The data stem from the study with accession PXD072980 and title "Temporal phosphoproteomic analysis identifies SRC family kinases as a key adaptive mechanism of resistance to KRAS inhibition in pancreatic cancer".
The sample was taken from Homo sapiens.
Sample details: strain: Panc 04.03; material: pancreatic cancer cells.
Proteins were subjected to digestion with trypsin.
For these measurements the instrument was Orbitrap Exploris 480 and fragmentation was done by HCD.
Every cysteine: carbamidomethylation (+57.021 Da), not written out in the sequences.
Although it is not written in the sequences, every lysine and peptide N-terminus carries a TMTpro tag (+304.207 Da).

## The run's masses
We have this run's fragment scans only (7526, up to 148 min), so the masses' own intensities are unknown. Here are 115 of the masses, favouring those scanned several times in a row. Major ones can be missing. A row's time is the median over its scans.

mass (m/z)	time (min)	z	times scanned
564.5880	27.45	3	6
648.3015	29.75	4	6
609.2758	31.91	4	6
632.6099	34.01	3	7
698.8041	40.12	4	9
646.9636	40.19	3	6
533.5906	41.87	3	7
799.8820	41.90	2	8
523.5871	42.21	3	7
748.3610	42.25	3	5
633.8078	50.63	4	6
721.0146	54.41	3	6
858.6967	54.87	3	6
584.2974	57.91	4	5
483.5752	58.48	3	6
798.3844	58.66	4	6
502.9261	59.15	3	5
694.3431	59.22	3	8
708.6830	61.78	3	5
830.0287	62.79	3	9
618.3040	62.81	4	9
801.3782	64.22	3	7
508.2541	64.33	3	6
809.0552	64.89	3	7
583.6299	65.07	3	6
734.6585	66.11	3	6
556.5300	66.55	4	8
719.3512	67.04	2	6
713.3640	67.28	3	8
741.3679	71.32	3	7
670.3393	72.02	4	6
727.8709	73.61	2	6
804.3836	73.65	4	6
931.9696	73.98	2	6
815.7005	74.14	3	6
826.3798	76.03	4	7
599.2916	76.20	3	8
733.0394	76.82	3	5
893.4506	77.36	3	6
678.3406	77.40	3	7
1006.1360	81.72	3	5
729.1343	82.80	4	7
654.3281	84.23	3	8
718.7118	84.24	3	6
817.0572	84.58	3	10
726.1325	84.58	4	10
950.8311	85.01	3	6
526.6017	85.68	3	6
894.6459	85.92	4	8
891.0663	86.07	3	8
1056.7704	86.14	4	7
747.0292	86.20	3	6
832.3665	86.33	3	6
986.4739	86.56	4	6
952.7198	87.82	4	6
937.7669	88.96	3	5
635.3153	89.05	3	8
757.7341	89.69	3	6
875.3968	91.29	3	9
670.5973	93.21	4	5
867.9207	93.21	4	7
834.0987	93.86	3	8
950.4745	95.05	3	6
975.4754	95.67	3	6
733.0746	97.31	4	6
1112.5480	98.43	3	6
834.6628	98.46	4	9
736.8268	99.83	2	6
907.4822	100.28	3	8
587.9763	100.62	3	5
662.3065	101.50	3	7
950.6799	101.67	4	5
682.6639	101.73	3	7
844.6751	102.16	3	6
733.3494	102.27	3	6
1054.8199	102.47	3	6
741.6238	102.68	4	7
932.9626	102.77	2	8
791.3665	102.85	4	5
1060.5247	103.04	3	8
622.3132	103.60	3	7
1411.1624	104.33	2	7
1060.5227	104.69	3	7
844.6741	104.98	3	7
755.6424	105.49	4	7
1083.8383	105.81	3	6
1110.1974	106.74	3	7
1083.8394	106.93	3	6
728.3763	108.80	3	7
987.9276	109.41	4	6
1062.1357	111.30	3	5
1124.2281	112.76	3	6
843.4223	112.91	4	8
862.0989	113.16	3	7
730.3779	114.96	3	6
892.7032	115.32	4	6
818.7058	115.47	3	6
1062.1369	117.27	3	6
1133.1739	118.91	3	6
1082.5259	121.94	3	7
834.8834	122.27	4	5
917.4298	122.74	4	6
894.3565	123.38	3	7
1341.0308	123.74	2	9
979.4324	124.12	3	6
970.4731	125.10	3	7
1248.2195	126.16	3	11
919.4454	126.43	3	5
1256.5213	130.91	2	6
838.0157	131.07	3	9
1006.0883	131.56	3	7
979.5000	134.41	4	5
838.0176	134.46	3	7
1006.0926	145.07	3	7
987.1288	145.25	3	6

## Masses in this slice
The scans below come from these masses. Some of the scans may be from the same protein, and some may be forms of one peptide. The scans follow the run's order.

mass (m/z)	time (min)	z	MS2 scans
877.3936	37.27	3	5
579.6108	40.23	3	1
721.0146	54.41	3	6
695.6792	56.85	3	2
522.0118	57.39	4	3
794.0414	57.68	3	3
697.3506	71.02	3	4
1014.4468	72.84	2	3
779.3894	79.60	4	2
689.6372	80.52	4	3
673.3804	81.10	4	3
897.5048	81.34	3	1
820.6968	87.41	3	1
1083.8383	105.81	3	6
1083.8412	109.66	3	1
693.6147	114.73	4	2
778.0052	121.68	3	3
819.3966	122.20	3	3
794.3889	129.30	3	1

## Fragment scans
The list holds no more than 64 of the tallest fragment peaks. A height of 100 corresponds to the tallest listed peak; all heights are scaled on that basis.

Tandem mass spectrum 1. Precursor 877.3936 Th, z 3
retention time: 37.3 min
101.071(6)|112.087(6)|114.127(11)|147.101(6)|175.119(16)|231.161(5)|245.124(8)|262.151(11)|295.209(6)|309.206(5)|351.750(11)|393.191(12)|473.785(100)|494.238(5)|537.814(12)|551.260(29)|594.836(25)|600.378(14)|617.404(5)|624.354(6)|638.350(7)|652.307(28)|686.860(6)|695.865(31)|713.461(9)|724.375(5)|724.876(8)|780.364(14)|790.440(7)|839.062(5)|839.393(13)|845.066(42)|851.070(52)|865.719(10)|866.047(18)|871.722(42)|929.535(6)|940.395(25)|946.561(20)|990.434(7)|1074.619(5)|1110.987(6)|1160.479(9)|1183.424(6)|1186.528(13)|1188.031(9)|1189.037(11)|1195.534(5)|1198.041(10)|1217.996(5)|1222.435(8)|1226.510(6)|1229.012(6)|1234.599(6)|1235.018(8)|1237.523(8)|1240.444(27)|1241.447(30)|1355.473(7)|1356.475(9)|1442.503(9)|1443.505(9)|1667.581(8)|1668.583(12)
Best hit: RGVITDQNSDGY[Phospho]CQTGTMSR, 0.99
From: Desmoplakin (DSP, P15924)
Explained peaks: 473.785: b6²⁺ | 871.722: precursor-NH3³⁺ | 695.865: b10²⁺ | 1241.447: y10 iso1 | 551.260: y5 | 652.307: y6 | 1240.444: y10 | 940.395: y8 | 594.836: b8²⁺ | 946.561: b6 | 175.119: y1 | 780.364: y7 | 600.378: b3-NH3 | 537.814: b7²⁺ | 393.191: y3 | 1668.583: y14-NH3 iso1 | 262.151: y2 | 1443.505: y12 iso1 | 713.461: b4-NH3 | 1442.503: y12 | 1356.475: y11 iso1 | 1667.581: y14-NH3 | 724.876: b11²⁺ iso1 | 1222.435: y10-H2O | 245.124: y2-NH3 | 1355.473: y11 | 638.350: b9²⁺ | 1110.987: b17-NH3²⁺ | 101.071: immonium Q | 112.087: immonium R-NH3 | 929.535: b6-NH3 | 686.860: b10-H2O²⁺ | 1183.424: y9 | 494.238: y4 | 724.375: b11²⁺ | 309.206: b3²⁺ | 617.404: b3 | 1074.619: b7 | 231.161: b1²⁺

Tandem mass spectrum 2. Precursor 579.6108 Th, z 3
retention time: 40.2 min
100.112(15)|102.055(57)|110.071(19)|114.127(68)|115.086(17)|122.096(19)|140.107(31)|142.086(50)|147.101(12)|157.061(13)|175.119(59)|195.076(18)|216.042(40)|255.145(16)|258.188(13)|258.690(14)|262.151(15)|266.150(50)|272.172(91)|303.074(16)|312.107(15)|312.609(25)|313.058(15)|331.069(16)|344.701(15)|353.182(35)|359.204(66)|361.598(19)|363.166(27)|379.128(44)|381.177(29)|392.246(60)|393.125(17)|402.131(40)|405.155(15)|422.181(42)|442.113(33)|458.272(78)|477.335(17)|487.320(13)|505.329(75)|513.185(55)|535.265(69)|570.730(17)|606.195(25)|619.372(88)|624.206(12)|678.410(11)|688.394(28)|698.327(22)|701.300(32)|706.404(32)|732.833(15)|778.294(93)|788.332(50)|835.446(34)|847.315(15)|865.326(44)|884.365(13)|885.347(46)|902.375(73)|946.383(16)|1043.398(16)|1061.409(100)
Best hit: SLNSENSY[Phospho]VSPR, 0.99
From: E3 ubiquitin-protein ligase MARCHF7 (MARCHF7, Q9H992)
Explained peaks: 272.172: y2 | 619.372: b3 | 458.272: y4 | 505.329: b2 | 902.375: y7 | 359.204: y3 | 392.246: b1 | 175.119: y1 | 102.055: immonium E | 788.332: y6 | 885.347: y7-NH3 | 216.042: immonium Y(ph) | 835.446: b5 | 706.404: b4 | 701.300: y5 | 688.394: b4-H2O | 477.335: a2 | 255.145: y2-NH3 | 884.365: y7-H2O | 487.320: b2-H2O | 678.410: a4

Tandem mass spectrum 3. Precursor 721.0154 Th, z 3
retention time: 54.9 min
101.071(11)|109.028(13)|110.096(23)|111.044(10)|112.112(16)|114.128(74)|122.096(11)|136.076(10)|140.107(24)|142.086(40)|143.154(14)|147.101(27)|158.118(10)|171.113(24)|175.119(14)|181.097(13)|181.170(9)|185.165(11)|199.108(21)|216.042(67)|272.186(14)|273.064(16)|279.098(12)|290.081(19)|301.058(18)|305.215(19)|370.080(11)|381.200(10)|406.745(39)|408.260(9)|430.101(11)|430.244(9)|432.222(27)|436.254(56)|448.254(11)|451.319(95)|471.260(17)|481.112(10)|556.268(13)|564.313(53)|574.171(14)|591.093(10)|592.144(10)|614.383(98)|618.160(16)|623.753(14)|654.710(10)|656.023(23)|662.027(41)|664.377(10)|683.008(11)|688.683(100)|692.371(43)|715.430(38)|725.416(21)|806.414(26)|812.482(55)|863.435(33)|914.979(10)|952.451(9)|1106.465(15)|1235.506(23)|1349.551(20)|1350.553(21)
Best hit: MQQNGY[Phospho]ENPTYK, 0.99
From: Amyloid-beta precursor protein (APP, P05067)
Explained peaks: 614.383: y2 | 451.319: y1 | 216.042: immonium Y(ph) | 436.254: b1 | 812.482: y4 | 564.313: b2 | 692.371: b3 | 406.745: y4²⁺ | 715.430: y3 | 863.435: b5 | 806.414: b4 | 1235.506: b7 | 1350.553: b8 iso1 | 1349.551: b8 | 305.215: whole tag | 1106.465: b6 | 101.071: immonium Q | 430.101: internal GY[Phospho]E | 136.076: immonium Y | 664.377: a3 | 408.260: a1

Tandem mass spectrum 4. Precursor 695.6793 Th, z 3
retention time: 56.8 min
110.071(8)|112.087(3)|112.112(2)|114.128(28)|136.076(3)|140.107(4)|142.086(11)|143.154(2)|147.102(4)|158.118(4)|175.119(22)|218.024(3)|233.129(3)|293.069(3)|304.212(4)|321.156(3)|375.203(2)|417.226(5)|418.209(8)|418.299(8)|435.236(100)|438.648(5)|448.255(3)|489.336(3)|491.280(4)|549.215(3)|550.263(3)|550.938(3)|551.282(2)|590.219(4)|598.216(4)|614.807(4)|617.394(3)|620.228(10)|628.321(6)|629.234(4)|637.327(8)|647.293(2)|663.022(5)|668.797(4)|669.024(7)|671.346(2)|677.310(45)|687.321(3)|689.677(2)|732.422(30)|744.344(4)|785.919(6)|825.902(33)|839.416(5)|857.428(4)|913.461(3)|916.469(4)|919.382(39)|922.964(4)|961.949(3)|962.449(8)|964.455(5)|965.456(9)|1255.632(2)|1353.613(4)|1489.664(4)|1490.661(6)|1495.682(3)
Best hit: LAQDPY[Phospho]RLGHDPYR, 0.99
From: Protein SON (SON, P18583)
Explained peaks: 435.236: y3 | 677.310: y10²⁺ | 825.902: b11²⁺ | 732.422: b4 | 175.119: y1 | 418.299: b1 | 418.209: y3-NH3 | 110.071: immonium H | 839.416: y7-H2O | 417.226: y3-H2O | 663.022: precursor-H3PO4³⁺ | 668.797: y10-NH3²⁺ | 1353.613: y10 | 857.428: y7 | 744.344: y6 | 614.807: b7²⁺ | 489.336: b2 | 617.394: b3 | 550.263: y4 | 136.076: immonium Y | 321.156: y2-NH3 | 687.321: y5 | 112.087: immonium R-NH3 | 671.346: b8²⁺ | 689.677: precursor-H2O³⁺

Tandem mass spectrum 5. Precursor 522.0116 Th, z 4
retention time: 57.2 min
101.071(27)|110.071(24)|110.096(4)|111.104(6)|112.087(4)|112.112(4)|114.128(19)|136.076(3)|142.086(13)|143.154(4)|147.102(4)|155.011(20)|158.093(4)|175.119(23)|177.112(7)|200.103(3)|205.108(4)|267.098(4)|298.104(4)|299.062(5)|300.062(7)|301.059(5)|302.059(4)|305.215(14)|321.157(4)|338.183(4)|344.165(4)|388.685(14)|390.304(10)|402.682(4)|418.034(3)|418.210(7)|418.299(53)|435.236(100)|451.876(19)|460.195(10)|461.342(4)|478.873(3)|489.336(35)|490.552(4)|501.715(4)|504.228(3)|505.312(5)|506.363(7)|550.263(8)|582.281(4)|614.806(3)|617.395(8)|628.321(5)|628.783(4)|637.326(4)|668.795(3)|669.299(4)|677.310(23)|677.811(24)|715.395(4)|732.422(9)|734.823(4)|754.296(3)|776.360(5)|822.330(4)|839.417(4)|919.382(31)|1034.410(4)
The same neutral mass as scan 4, at another charge and at about the same time. Recurring here: that scan's b2, b3, b4, b7²⁺, y1, y3, y4 and y10²⁺.
Best hit: LAQDPY[Phospho]RLGHDPYR, 0.99
From: Protein SON (SON, P18583)
Explained peaks: 435.236: y3 | 418.299: b1 | 489.336: b2 | 101.071: immonium Q | 110.071: immonium H | 677.811: y10²⁺ iso1 | 677.310: y10²⁺ | 175.119: y1 | 451.876: y10³⁺ | 305.215: whole tag | 390.304: a1 | 732.422: b4 | 550.263: y4 | 617.395: b3 | 418.210: y3-NH3 | 669.299: y10-NH3²⁺ iso1 | 321.157: y2-NH3 | 628.783: y9²⁺ | 112.087: immonium R-NH3 | 839.417: y7-H2O | 344.165: y5²⁺ | 715.395: b4-NH3 | 158.093: y1-NH3 | 734.823: y11²⁺ | 338.183: y2 | 461.342: a2 | 136.076: immonium Y | 614.806: b7²⁺ | 200.103: internal AQ | 668.795: y10-NH3²⁺

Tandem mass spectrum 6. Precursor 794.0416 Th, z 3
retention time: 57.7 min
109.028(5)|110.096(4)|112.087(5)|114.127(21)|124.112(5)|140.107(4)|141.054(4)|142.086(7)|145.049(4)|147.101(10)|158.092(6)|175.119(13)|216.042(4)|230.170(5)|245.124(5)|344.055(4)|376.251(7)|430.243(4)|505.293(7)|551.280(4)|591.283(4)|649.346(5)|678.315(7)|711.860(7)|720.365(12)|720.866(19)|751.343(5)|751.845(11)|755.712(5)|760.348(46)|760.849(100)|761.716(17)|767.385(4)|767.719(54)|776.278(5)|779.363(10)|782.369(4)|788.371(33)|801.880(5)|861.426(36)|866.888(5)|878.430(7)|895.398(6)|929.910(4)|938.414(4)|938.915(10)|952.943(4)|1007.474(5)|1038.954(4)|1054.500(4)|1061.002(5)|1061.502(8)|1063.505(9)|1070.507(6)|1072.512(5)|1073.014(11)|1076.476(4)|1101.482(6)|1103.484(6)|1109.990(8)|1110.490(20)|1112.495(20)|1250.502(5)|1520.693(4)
Best hit: AESGPDLRY[Phospho]EVTSGGGGTSR, 0.99
From: Desmoplakin (DSP, P15924)
Explained peaks: 760.348: y14²⁺ | 861.426: b6 | 788.371: precursor-NH3³⁺ | 175.119: y1 | 751.845: b10²⁺ | 779.363: y9 | 376.251: b1 | 678.315: y8 | 878.430: y10 | 505.293: b2 | 158.092: y1-NH3 | 1007.474: y11 | 751.343: y14-H2O²⁺ | 112.087: immonium R-NH3 | 649.346: b4 | 1250.502: y12 | 245.124: y2-NH3 | 591.283: y7 | 938.414: y18²⁺ | 216.042: immonium Y(ph)

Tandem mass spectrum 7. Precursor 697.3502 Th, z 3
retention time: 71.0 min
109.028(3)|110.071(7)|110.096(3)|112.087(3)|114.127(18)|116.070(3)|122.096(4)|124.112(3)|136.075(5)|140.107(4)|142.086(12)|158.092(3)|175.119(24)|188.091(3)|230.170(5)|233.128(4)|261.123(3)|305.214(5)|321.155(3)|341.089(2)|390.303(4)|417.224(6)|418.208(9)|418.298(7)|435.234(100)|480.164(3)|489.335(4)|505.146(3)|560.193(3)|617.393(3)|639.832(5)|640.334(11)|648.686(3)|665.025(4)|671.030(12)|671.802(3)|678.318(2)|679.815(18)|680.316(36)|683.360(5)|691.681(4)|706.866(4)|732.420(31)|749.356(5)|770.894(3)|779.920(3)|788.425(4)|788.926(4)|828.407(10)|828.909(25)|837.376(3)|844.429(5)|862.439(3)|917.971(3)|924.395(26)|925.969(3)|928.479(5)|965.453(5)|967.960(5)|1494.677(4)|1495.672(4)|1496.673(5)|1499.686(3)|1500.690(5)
Best hit: LAQDPY[Phospho]RLAQDPYR, 0.99
From: Protein SON (SON, P18583)
Explained peaks: 435.234: y3 | 732.420: b4 | 175.119: y1 | 679.815: y10²⁺ | 828.407: b11²⁺ | 418.208: y3-NH3 | 418.298: b1 | 417.224: y3-H2O | 136.075: immonium Y | 844.429: y7-H2O | 305.214: whole tag | 749.356: y6 | 691.681: precursor-NH3³⁺ | 390.303: a1 | 233.128: internal PY-CO | 489.335: b2 | 706.866: b9²⁺ | 862.439: y7 | 321.155: y2-NH3 | 158.092: y1-NH3 | 261.123: internal PY | 770.894: b10²⁺ | 617.393: b3 | 112.087: immonium R-NH3 | 341.089: internal PY[Phospho] | 678.318: y5

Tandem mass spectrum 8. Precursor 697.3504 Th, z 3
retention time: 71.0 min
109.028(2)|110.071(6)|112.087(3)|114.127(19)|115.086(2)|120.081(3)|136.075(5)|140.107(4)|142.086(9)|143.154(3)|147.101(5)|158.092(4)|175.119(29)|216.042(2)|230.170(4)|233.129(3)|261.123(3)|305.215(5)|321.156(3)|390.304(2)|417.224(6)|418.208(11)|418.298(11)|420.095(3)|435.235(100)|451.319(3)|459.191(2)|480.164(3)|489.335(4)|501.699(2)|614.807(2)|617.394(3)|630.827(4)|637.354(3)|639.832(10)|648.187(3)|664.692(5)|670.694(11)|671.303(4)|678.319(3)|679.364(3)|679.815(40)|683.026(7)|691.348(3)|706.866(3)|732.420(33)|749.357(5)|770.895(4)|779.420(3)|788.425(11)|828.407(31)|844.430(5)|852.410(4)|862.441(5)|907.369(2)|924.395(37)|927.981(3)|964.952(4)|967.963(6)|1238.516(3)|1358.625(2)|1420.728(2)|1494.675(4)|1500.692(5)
The same precursor as scan 7 and at about the same time. Recurring here: that scan's b10²⁺, b11²⁺, y1, y3, y5, y6, y7 and y10²⁺.
Best hit: LAQDPY[Phospho]RLAQDPYR, 0.99
From: Protein SON (SON, P18583)
Explained peaks: 435.235: y3 | 679.815: y10²⁺ | 732.420: b4 | 828.407: b11²⁺ | 175.119: y1 | 418.208: y3-NH3 | 418.298: b1 | 417.224: y3-H2O | 664.692: precursor-H3PO4³⁺ | 136.075: immonium Y | 305.215: whole tag | 749.357: y6 | 862.441: y7 | 844.430: y7-H2O | 489.335: b2 | 770.895: b10²⁺ | 671.303: y10-NH3²⁺ | 158.092: y1-NH3 | 112.087: immonium R-NH3 | 617.394: b3 | 233.129: internal PY-CO | 706.866: b9²⁺ | 678.319: y5 | 261.123: internal PY | 321.156: y2-NH3 | 691.348: precursor-H2O³⁺ | 216.042: immonium Y(ph) | 390.304: a1 | 614.807: b7²⁺ | 1358.625: y10

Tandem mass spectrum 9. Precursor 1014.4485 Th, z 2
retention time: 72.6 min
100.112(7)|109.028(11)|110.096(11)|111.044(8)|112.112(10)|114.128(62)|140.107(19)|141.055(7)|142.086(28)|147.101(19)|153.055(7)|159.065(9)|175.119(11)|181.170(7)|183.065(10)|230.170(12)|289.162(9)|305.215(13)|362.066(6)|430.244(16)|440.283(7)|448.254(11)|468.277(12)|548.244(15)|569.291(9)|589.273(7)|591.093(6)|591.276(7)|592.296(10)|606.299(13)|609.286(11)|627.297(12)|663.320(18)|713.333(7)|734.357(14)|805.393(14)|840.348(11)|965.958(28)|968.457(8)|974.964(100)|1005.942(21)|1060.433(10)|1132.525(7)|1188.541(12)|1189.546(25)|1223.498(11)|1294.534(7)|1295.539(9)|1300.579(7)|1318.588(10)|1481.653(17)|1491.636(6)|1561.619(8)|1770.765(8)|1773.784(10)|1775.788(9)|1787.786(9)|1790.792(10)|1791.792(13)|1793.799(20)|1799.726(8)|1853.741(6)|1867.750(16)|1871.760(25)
Best hit: YY[Phospho]EGYYAAGPGYGGR, 0.70; alternatively Y[Phospho]YEGYYAAGPGYGGR, 0.30
From: Lipoma-preferred partner (LPP, Q93052)
Explained peaks (best match): 663.320: y7 | 805.393: y9 | 734.357: y8 | 305.215: whole tag | 606.299: y6 | 1188.541: y12 | 468.277: b1 | 840.348: b3 | 1223.498: b6 | 175.119: y1 | 1060.433: b5 | 289.162: y3 | 1295.539: b7 iso1 | 968.457: y10 | 1294.534: b7 | 589.273: y6-NH3 | 440.283: a1

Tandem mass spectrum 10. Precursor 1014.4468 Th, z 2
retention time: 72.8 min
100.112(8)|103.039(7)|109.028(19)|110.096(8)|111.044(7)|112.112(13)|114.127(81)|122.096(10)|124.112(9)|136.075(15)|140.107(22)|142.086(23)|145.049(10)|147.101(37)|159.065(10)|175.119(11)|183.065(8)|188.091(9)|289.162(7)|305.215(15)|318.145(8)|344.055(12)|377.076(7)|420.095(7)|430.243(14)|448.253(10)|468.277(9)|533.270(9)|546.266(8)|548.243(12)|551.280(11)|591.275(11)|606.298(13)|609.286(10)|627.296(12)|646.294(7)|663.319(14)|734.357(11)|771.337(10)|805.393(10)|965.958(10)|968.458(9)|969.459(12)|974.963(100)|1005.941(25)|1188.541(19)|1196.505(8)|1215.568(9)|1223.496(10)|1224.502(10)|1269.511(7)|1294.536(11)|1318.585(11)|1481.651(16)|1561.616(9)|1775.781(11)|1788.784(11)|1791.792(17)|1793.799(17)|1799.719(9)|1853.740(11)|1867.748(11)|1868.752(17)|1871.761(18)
Best hit: YY[Phospho]EGYYAAGPGYGGR, 0.90; alternatively Y[Phospho]YEGYYAAGPGYGGR, 0.05
From: Lipoma-preferred partner (LPP, Q93052)
Explained peaks (best match): 1188.541: y12 | 305.215: whole tag | 136.075: immonium Y | 663.319: y7 | 606.298: y6 | 734.357: y8 | 1294.536: b7 | 175.119: y1 | 1224.502: b6 iso1 | 805.393: y9 | 1223.496: b6 | 468.277: b1 | 968.458: y10 | 646.294: y7-NH3 | 289.162: y3

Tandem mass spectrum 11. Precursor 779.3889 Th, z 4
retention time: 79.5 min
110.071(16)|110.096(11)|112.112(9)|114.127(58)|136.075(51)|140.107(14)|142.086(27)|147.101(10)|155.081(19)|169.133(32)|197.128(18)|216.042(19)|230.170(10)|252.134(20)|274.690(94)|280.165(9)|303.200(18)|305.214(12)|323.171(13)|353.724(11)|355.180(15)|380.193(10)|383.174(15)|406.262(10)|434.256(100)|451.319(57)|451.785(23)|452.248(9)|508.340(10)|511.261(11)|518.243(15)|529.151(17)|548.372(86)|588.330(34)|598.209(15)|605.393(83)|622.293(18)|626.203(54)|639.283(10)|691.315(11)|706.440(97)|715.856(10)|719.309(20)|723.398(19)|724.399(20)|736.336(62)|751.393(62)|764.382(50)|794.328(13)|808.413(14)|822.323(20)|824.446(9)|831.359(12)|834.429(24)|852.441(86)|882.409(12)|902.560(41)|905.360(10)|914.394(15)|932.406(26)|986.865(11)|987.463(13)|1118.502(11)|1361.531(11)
Best hit: EPGYTPPGAGNQNPPGMY[Phospho]PVTGPK, 0.85; alternatively something else, 0.15
From: Lipoma-preferred partner (LPP, Q93052)
Explained peaks: 434.256: b1 | 706.440: y4 | 274.690: y2²⁺ | 852.441: b5 | 548.372: y2 | 605.393: y3 | 751.393: b4 | 451.319: y1 | 626.203: internal PPGMY[Phospho] | 136.075: immonium Y | 764.382: y11²⁺ | 902.560: y6 | 588.330: b3 | 169.133: internal PV-CO | 834.429: b5-H2O | 451.785: y6²⁺ | 252.134: internal PPG | 216.042: immonium Y(ph) | 723.398: a4 | 155.081: internal PG | 303.200: y3²⁺ | 197.128: internal PV | 529.151: internal PGMY[Phospho] | 383.174: internal PPGM | 323.171: internal PPGA | 305.214: whole tag | 353.724: y4²⁺ | 715.856: y10²⁺ | 380.193: internal PPGAG | 406.262: a1 | 452.248: internal PVTGP | 824.446: a5

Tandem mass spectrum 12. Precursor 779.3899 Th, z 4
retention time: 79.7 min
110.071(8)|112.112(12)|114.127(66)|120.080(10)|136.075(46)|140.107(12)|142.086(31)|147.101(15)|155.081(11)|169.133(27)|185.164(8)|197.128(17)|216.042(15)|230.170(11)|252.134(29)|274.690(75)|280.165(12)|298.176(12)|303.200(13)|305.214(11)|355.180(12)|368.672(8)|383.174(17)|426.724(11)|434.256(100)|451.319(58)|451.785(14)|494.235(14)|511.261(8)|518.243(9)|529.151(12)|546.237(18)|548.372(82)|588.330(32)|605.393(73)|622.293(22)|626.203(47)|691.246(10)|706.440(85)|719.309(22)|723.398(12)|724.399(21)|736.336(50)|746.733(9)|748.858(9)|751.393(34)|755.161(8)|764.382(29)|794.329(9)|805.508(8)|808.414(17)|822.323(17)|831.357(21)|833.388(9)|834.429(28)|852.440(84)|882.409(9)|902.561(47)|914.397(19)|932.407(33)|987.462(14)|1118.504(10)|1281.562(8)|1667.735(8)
The same precursor as scan 11 and at about the same time. Recurring here: scan 11's y2, y2²⁺, y3, y3²⁺, y4, y6, y6²⁺ and y11²⁺.
Best hit: EPGYTPPGAGNQNPPGMY[Phospho]PVTGPK, 0.70; alternatively EPGYT[Phospho]PPGAGNQNPPGMYPVTGPK, 0.10; alternatively EPGY[Phospho]TPPGAGNQNPPGMYPVTGPK, 0.10
From: Lipoma-preferred partner (LPP, Q93052)
Explained peaks (best match): 434.256: b1 | 706.440: y4 | 852.440: b5 | 548.372: y2 | 274.690: y2²⁺ | 605.393: y3 | 451.319: y1 | 626.203: internal PPGMY[Phospho] | 902.561: y6 | 136.075: immonium Y | 751.393: b4 | 588.330: b3 | 764.382: y11²⁺ | 252.134: internal PPG | 834.429: b5-H2O | 169.133: internal PV-CO | 383.174: internal PPGM | 197.128: internal PV | 216.042: immonium Y(ph) | 451.785: y6²⁺ | 494.235: internal PPGAGN | 303.200: y3²⁺ | 723.398: a4 | 298.176: internal PVT | 529.151: internal PGMY[Phospho] | 280.165: internal PVT-H2O | 305.214: whole tag | 155.081: internal PG | 805.508: y5

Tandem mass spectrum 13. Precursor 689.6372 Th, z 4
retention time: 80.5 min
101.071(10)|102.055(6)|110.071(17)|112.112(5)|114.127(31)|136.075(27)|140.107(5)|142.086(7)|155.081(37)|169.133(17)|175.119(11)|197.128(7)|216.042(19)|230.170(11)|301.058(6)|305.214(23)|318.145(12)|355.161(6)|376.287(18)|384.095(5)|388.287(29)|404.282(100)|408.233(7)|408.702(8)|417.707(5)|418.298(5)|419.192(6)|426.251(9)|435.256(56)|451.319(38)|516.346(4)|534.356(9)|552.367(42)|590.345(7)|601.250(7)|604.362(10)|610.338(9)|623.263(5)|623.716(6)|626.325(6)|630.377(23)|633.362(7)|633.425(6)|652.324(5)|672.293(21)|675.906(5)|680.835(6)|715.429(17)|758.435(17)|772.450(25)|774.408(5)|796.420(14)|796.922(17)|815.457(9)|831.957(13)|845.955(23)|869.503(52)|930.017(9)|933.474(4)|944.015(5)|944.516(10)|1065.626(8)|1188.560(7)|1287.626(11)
Best hit: VPEQGY[Phospho]TKVPVPGYTK, 0.98
From: Small proline-rich protein 3 (SPRR3, Q9UBC9)
Explained peaks: 404.282: b1 | 435.256: y5²⁺ | 869.503: y5 | 552.367: y2 | 451.319: y1 | 155.081: internal PG | 136.075: immonium Y | 772.450: y4 | 845.955: b9²⁺ | 630.377: b3 | 305.214: whole tag | 216.042: immonium Y(ph) | 376.287: a1 | 796.922: b8²⁺ iso1 | 715.429: y3 | 169.133: internal VP-CO | 758.435: b4 | 796.420: b8²⁺ | 318.145: internal PGY | 944.516: b11²⁺ iso1 | 101.071: immonium Q | 534.356: y2-H2O | 426.251: y5-H2O²⁺ | 815.457: b5 | 1065.626: y7 | 197.128: internal VP | 355.161: internal PEQ | 301.058: internal GY[Phospho] | 102.055: immonium E | 633.425: internal TKV | 419.192: internal PGYT | 944.015: b11²⁺

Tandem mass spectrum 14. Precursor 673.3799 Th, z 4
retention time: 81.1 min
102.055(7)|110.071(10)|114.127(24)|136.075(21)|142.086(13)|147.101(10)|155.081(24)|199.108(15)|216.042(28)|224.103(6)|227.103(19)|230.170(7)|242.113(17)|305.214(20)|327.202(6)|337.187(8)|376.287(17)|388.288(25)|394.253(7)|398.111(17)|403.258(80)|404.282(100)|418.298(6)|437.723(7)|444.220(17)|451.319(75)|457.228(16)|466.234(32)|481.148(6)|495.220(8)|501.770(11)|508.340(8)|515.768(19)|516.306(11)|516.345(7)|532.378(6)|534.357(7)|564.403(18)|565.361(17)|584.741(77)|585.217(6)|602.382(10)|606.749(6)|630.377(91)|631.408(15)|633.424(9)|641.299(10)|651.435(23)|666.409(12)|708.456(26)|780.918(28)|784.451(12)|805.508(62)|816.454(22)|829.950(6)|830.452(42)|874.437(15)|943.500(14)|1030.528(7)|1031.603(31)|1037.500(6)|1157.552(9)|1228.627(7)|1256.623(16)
Best hit: VPEPGY[Phospho]TKVPEPGSIK, 0.98
From: Small proline-rich protein 3 (SPRR3, Q9UBC9)
Explained peaks: 404.282: b1 | 630.377: b3 | 403.258: y5²⁺ | 451.319: y1 | 805.508: y5 | 830.452: b9²⁺ | 1031.603: y7 | 780.918: b8²⁺ | 216.042: immonium Y(ph) | 708.456: y4 | 155.081: internal PG | 651.435: y3 | 136.075: immonium Y | 305.214: whole tag | 227.103: internal PE | 564.403: y2 | 398.111: internal PGY[Phospho] | 242.113: internal PGS | 376.287: a1 | 199.108: internal PE-CO | 943.500: b11²⁺ | 784.451: b5 | 516.306: y7²⁺ | 602.382: a3 | 633.424: y3-H2O | 394.253: y5-H2O²⁺ | 534.357: internal TK | 102.055: immonium E | 1030.528: internal PGY[Phospho]TKV | 516.345: internal TK-H2O | 532.378: internal KV | 224.103: internal PGS-H2O

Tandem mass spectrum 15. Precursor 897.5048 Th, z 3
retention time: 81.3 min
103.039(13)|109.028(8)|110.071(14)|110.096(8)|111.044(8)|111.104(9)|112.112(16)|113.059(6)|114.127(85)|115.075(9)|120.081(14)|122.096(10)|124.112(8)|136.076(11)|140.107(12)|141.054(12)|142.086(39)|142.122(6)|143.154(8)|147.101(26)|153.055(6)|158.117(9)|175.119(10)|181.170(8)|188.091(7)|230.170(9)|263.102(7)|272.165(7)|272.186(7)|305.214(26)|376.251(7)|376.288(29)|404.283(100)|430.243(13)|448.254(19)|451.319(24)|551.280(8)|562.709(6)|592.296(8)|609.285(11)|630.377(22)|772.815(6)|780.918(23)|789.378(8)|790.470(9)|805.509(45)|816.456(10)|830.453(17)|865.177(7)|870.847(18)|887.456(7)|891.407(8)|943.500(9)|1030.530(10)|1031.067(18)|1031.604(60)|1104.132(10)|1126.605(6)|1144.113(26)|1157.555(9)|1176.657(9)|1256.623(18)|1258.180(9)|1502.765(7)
The same neutral mass as scan 14, in a different charge state and at about the same time. The peaks in common include scan 14's b1, b3, b8²⁺, b9²⁺, b11²⁺, y1, y5 and y7.
Best hit: VPEPGY[Phospho]TKVPEPGSIK, 0.90
From: Small proline-rich protein 3 (SPRR3, Q9UBC9)
Explained peaks: 404.283: b1 | 1031.604: y7 | 805.509: y5 | 376.288: a1 | 305.214: whole tag | 1144.113: y15²⁺ | 451.319: y1 | 780.918: b8²⁺ | 630.377: b3 | 1031.067: y13²⁺ | 830.453: b9²⁺ | 136.076: immonium Y | 1030.530: internal PGY[Phospho]TKV | 943.500: b11²⁺

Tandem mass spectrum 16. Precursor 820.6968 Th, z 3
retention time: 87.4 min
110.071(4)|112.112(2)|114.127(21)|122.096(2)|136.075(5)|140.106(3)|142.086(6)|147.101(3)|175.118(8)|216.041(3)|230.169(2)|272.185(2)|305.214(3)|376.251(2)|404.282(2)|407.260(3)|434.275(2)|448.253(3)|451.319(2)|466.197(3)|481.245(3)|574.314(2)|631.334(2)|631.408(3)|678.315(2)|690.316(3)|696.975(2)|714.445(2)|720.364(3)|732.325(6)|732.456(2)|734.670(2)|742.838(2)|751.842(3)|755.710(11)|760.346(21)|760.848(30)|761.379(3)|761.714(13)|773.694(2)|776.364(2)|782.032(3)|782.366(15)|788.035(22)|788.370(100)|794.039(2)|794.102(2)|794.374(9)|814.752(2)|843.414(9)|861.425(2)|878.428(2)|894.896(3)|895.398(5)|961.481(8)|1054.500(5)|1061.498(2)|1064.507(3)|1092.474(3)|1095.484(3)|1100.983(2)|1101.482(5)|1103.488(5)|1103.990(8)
Against scan 6, the neutral mass is about 79.97 Da heavier. The peaks in common include that scan's b1, y1, y8, y10 and y14²⁺.
Best hit: AES[Phospho]GPDLRY[Phospho]EVTSGGGGTSR, 0.90
From: Desmoplakin (DSP, P15924)
Explained peaks: 760.848: y14²⁺ iso1 | 788.035: precursor-H3PO4³⁺ | 760.346: y14²⁺ | 843.414: b6-H3PO4 | 175.118: y1 | 895.398: y17²⁺ iso1 | 136.075: immonium Y | 894.896: y17²⁺ | 216.041: immonium Y(ph) | 305.214: whole tag | 574.314: b3-H3PO4 | 376.251: b1 | 678.315: y8 | 878.428: y10 | 742.838: b10-H3PO4²⁺ | 631.334: b4-H3PO4

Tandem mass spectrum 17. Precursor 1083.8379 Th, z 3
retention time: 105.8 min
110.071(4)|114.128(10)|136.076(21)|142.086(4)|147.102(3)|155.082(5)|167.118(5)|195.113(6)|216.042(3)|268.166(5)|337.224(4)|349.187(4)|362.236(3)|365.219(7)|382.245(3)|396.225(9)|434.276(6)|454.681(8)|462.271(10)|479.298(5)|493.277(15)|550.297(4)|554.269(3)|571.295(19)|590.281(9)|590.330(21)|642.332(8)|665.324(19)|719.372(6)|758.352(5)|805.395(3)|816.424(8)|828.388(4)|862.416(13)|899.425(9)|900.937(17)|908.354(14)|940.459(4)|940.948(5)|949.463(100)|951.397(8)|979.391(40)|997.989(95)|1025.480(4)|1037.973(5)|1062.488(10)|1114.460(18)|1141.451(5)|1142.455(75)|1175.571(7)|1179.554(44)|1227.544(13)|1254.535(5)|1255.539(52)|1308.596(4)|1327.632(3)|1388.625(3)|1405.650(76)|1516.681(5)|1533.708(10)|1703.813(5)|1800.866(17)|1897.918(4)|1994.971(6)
Best hit: GGMDY[Phospho]AYIPPPGLQPEPGYGYAPNQGR, 0.98
From: Lipoma-preferred partner (LPP, Q93052)
Explained peaks: 949.463: y18²⁺ | 997.989: y19²⁺ | 1405.650: y13 | 1142.455: b7 | 1255.539: b8 | 1179.554: y11 | 979.391: b6 | 136.076: immonium Y | 590.330: internal PPPGLQ | 571.295: y5 | 665.324: b4 | 1114.460: a7 | 1800.866: y17 | 900.937: y17²⁺ | 493.277: internal PPGLQ | 908.354: b5 | 862.416: y8 | 1227.544: a8 | 462.271: internal PPPGL | 1533.708: y14 | 396.225: internal PGLQ | 590.281: y11²⁺ | 642.332: y6 | 951.397: a6 | 365.219: internal PPGL | 1994.971: y19 | 195.113: internal PP | 167.118: internal PP-CO | 155.082: internal PG | 758.352: y14-H2O²⁺ | 268.166: internal PGL | 940.948: y18-NH3²⁺ | 1516.681: y14-NH3 | 1703.813: y16 | 940.459: y18-H2O²⁺ | 349.187: internal PPPG | 1308.596: y12 | 550.297: b3 | 1897.918: y18 | 1025.480: y9 | 216.042: immonium Y(ph) | 554.269: y5-NH3 | 805.395: y7 | 1388.625: y13-NH3 | 362.236: b1

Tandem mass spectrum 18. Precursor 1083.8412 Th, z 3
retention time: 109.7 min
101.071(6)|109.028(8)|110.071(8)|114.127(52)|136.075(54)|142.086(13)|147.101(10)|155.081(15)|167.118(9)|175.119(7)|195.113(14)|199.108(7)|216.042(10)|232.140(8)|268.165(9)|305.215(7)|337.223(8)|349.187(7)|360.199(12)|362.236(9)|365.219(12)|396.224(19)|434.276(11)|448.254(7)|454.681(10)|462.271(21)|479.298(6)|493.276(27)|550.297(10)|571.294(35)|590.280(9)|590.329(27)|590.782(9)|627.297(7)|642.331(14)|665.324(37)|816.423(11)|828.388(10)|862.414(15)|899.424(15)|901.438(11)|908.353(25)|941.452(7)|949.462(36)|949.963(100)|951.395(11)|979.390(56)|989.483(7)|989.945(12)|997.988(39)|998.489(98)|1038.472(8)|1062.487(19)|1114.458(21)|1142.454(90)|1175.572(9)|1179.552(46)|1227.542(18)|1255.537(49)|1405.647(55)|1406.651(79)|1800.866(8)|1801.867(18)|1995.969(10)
The same precursor as scan 17, but 4 min later. Shared peaks include scan 17's y6, y8, y11, y11²⁺, y13, y17, y18²⁺ and y19²⁺.
Best hit: GGMDY[Phospho]AYIPPPGLQPEPGYGYAPNQGR, 0.98
From: Lipoma-preferred partner (LPP, Q93052)
Explained peaks: 1142.454: b7 | 1406.651: y13 iso1 | 979.390: b6 | 1405.647: y13 | 136.075: immonium Y | 1255.537: b8 | 1179.552: y11 | 997.988: y19²⁺ | 665.324: b4 | 949.462: y18²⁺ | 571.294: y5 | 590.329: internal PPPGLQ | 493.276: internal PPGLQ | 908.353: b5 | 462.271: internal PPPGL | 1114.458: a7 | 396.224: internal PGLQ | 1227.542: a8 | 862.414: y8 | 155.081: internal PG | 642.331: y6 | 195.113: internal PP | 365.219: internal PPGL | 360.199: y3 | 951.395: a6 | 216.042: immonium Y(ph) | 550.297: b3 | 268.165: internal PGL | 167.118: internal PP-CO | 362.236: b1 | 590.782: y11²⁺ iso1 | 590.280: y11²⁺ | 232.140: y2 | 1800.866: y17 | 175.119: y1 | 989.483: y19-NH3²⁺ | 305.215: whole tag | 349.187: internal PPPG | 101.071: immonium Q

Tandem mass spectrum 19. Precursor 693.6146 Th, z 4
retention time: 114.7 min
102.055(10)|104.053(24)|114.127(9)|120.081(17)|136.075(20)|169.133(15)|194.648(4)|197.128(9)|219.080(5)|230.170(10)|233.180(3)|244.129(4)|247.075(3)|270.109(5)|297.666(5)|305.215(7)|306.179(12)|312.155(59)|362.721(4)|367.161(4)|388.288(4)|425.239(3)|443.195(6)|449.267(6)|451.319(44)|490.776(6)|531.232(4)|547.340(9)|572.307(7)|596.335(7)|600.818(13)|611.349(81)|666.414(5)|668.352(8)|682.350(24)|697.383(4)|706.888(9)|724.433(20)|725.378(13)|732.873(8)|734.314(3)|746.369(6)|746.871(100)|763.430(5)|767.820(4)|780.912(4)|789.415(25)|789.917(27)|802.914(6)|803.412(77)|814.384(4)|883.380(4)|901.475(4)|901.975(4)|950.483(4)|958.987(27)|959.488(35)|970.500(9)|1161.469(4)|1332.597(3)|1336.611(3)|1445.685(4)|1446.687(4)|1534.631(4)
Best hit: Y[Phospho]KYGYEIPVDMLCK, 0.85; alternatively YKY[Phospho]GYEIPVDMLCK, 0.15
From: Proteasome subunit alpha type-6 (PSMA6, P60900)
Explained peaks (best match): 746.871: b6²⁺ | 611.349: y2 | 803.412: b7²⁺ | 312.155: internal PVD | 451.319: y1 | 959.488: b10²⁺ iso1 | 958.987: b10²⁺ | 104.053: immonium M | 682.350: b5²⁺ | 136.075: immonium Y | 724.433: y3 | 169.133: internal PV-CO | 600.818: b4²⁺ | 306.179: y2²⁺ | 102.055: immonium E | 197.128: internal PV | 970.500: y5 | 305.215: whole tag | 572.307: b3²⁺ | 443.195: internal PVDM | 490.776: b2²⁺ | 297.666: y2-NH3²⁺ | 219.080: internal DM-CO | 901.975: b9²⁺ iso1 | 362.721: y3²⁺ | 901.475: b9²⁺ | 247.075: internal DM | 425.239: internal IPVD

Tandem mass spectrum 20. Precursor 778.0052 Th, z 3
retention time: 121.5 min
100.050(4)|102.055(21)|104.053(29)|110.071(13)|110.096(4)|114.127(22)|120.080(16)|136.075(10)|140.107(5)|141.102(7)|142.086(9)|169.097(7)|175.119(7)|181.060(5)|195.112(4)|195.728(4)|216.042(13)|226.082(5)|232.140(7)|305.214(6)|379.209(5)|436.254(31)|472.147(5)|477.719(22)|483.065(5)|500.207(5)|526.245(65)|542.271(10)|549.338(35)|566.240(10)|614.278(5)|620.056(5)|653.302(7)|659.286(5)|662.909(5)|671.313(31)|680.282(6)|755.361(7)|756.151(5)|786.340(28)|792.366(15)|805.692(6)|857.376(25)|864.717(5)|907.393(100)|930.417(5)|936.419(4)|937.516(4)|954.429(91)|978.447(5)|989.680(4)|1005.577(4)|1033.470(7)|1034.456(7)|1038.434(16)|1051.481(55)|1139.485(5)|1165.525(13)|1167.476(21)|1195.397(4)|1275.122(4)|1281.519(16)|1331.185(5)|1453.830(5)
Best hit: MLY[Phospho]DMENPPADEYFGR, 0.99
From: Lipoma-preferred partner (LPP, Q93052)
Explained peaks: 907.393: b4 | 954.429: y8 | 526.245: y9²⁺ | 1051.481: y9 | 549.338: b2 | 671.313: y5 | 436.254: b1 | 104.053: immonium M | 786.340: y6 | 857.376: y7 | 477.719: y8²⁺ | 102.055: immonium E | 1167.476: b6 | 120.080: immonium F | 1281.519: b7 | 1038.434: b5 | 792.366: b3 | 216.042: immonium Y(ph) | 1165.525: y10 | 542.271: y4 | 136.075: immonium Y | 175.119: y1 | 169.097: internal PA | 1033.470: y9-H2O | 653.302: y5-H2O | 232.140: y2 | 1034.456: y9-NH3 | 141.102: internal PA-CO | 305.214: whole tag | 472.147: internal LY[Phospho]D | 1139.485: a6 | 379.209: y3 | 936.419: y8-H2O | 195.112: internal PP

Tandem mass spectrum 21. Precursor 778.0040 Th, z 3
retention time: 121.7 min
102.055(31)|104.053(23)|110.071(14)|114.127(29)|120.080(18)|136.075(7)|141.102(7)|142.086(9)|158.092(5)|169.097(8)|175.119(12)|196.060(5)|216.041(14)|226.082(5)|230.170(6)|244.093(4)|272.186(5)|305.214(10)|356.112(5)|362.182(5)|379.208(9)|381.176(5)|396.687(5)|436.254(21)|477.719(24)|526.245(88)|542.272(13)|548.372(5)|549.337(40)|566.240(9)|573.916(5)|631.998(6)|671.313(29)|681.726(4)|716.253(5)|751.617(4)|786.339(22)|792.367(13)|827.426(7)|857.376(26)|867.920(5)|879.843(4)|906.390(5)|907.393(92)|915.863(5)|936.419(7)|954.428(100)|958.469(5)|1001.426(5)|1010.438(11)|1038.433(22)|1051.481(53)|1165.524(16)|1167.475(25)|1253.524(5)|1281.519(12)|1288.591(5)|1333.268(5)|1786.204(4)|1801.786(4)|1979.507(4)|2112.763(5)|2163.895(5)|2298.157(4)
Same precursor as scan 20 and at about the same time. Shared peaks include that scan's y5, y6, y7, y8, y8²⁺, y9, y9²⁺ and y10.
Best hit: MLY[Phospho]DMENPPADEYFGR, 0.99
From: Lipoma-preferred partner (LPP, Q93052)
Explained peaks: 954.428: y8 | 907.393: b4 | 526.245: y9²⁺ | 1051.481: y9 | 549.337: b2 | 102.055: immonium E | 671.313: y5 | 857.376: y7 | 1167.475: b6 | 477.719: y8²⁺ | 104.053: immonium M | 786.339: y6 | 1038.433: b5 | 436.254: b1 | 120.080: immonium F | 1165.524: y10 | 216.041: immonium Y(ph) | 792.367: b3 | 542.272: y4 | 175.119: y1 | 1281.519: b7 | 1010.438: a5 | 305.214: whole tag | 379.208: y3 | 169.097: internal PA | 141.102: internal PA-CO | 136.075: immonium Y | 936.419: y8-H2O | 158.092: y1-NH3 | 1253.524: a7 | 226.082: internal EN-H2O | 381.176: internal PPAD | 362.182: y3-NH3 | 244.093: internal EN

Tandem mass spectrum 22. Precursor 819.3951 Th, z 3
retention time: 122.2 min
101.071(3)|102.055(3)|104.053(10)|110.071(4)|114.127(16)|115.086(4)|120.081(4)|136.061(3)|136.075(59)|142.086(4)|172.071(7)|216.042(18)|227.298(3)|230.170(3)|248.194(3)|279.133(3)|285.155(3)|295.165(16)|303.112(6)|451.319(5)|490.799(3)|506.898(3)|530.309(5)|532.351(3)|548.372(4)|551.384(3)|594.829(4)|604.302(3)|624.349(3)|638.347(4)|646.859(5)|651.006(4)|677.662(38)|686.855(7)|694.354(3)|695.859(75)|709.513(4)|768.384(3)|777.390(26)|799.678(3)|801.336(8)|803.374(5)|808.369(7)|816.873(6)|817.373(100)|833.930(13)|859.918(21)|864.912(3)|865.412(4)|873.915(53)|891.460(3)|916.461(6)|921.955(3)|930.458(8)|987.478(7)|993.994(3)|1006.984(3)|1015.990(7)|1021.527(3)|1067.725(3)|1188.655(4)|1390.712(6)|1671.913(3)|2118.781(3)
Best hit: ARPITSEESDY[Phospho]LINGMYL, 0.99
From: Low-density lipoprotein receptor-related protein 11 (LRP11, Q86VZ4)
Explained peaks: 817.373: b11²⁺ | 695.859: b10²⁺ | 136.075: immonium Y | 873.915: b12²⁺ | 216.042: immonium Y(ph) | 295.165: y2 | 104.053: immonium M | 930.458: b13²⁺ | 172.071: internal NG | 987.478: b14²⁺ | 686.855: b10-H2O²⁺ | 808.369: b11-H2O²⁺ | 1015.990: b15²⁺ | 1390.712: b10 | 303.112: internal NGM | 530.309: b7²⁺ | 1188.655: b8 | 594.829: b8²⁺ | 865.412: b12-H2O²⁺ iso1 | 638.347: b9²⁺ | 285.155: internal ING | 1006.984: b15-H2O²⁺ | 864.912: b12-H2O²⁺ | 532.351: b2 | 102.055: immonium E

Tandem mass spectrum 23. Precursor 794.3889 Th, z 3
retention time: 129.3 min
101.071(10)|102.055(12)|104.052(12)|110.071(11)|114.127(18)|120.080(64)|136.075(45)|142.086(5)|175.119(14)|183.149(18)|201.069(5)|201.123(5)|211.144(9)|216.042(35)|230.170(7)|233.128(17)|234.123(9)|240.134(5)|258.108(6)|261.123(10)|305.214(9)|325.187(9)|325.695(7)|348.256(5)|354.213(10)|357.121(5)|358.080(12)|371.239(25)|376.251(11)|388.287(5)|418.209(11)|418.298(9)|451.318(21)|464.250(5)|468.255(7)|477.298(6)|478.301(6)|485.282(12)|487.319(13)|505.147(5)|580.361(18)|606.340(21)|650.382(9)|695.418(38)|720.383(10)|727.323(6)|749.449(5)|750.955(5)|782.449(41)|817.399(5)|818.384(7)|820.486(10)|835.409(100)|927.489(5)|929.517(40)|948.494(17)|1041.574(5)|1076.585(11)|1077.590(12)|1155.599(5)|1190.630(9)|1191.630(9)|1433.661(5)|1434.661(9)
Best hit: ATENDIY[Phospho]NFFSPLNPVR, 0.99
From: Heterogeneous nuclear ribonucleoprotein H (HNRNPH1, P31943) (or a close relative)
Explained peaks: 835.409: b5 | 120.080: immonium F | 136.075: immonium Y | 782.449: y7 | 929.517: y8 | 695.418: y6 | 216.042: immonium Y(ph) | 371.239: y3 | 606.340: b3 | 183.149: internal PL-CO | 948.494: b6 | 175.119: y1 | 485.282: y4 | 102.055: immonium E | 358.080: internal Y[Phospho]N | 1077.590: y9 iso1 | 376.251: b1 | 1076.585: y9 | 720.383: b4 | 354.213: y3-NH3 | 1434.661: y11 iso1 | 1191.630: y10 iso1 | 325.187: internal PLN | 305.214: whole tag | 1190.630: y10 | 211.144: internal PL | 468.255: y4-NH3 | 818.384: b5-NH3 | 477.298: b2 | 1433.661: y11 | 348.256: a1 | 817.399: b5-H2O | 505.147: internal Y[Phospho]NF | 357.121: internal IY[Phospho]

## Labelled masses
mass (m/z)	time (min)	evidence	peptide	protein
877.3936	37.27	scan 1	RGVITDQNSDGY[Phospho]CQTGTMSR	DSP
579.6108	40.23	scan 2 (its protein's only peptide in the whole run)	SLNSENSY[Phospho]VSPR	MARCHF7 (rests on one peptide)
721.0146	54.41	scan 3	MQQNGY[Phospho]ENPTYK	APP
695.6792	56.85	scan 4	LAQDPY[Phospho]RLGHDPYR	SON
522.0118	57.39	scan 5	LAQDPY[Phospho]RLGHDPYR	SON
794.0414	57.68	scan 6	AESGPDLRY[Phospho]EVTSGGGGTSR	DSP
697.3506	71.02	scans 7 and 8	LAQDPY[Phospho]RLAQDPYR	SON
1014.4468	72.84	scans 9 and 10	YY[Phospho]EGYYAAGPGYGGR (site uncertain)	LPP
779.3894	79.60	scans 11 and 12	EPGYTPPGAGNQNPPGMY[Phospho]PVTGPK	LPP
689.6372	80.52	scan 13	VPEQGY[Phospho]TKVPVPGYTK	SPRR3
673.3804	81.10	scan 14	VPEPGY[Phospho]TKVPEPGSIK	SPRR3
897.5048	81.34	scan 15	VPEPGY[Phospho]TKVPEPGSIK	SPRR3
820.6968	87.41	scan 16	AES[Phospho]GPDLRY[Phospho]EVTSGGGGTSR	DSP
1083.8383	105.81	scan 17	GGMDY[Phospho]AYIPPPGLQPEPGYGYAPNQGR	LPP
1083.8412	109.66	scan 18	GGMDY[Phospho]AYIPPPGLQPEPGYGYAPNQGR	LPP
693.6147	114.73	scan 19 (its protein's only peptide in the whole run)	Y[Phospho]KYGYEIPVDMLCK (site uncertain)	PSMA6 (rests on one peptide)
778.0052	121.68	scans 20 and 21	MLY[Phospho]DMENPPADEYFGR	LPP
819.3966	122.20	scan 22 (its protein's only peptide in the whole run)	ARPITSEESDY[Phospho]LINGMYL	LRP11 (rests on one peptide)
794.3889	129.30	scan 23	ATENDIY[Phospho]NFFSPLNPVR	HNRNPH1 (or a close relative)

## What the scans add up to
- Scans 1, 6 and 16: 2 peptides of Desmoplakin (DSP, P15924). These scans cover residues 20-39 and 45-64 of its 2871 residues.
- Scans 4, 5, 7 and 8: 2 peptides of Protein SON (SON, P18583). These scans cover residues 916-936 of its 2426 residues.
- Scans 9, 10, 11, 12, 17, 18, 20 and 21: 4 peptides of Lipoma-preferred partner (LPP, Q93052). These scans cover residues 269-310, 329-352 and 400-415 of its 612 residues.
- Scans 13, 14 and 15: 2 peptides of Small proline-rich protein 3 (SPRR3, Q9UBC9). These scans cover residues 101-116 and 133-148 of its 169 residues.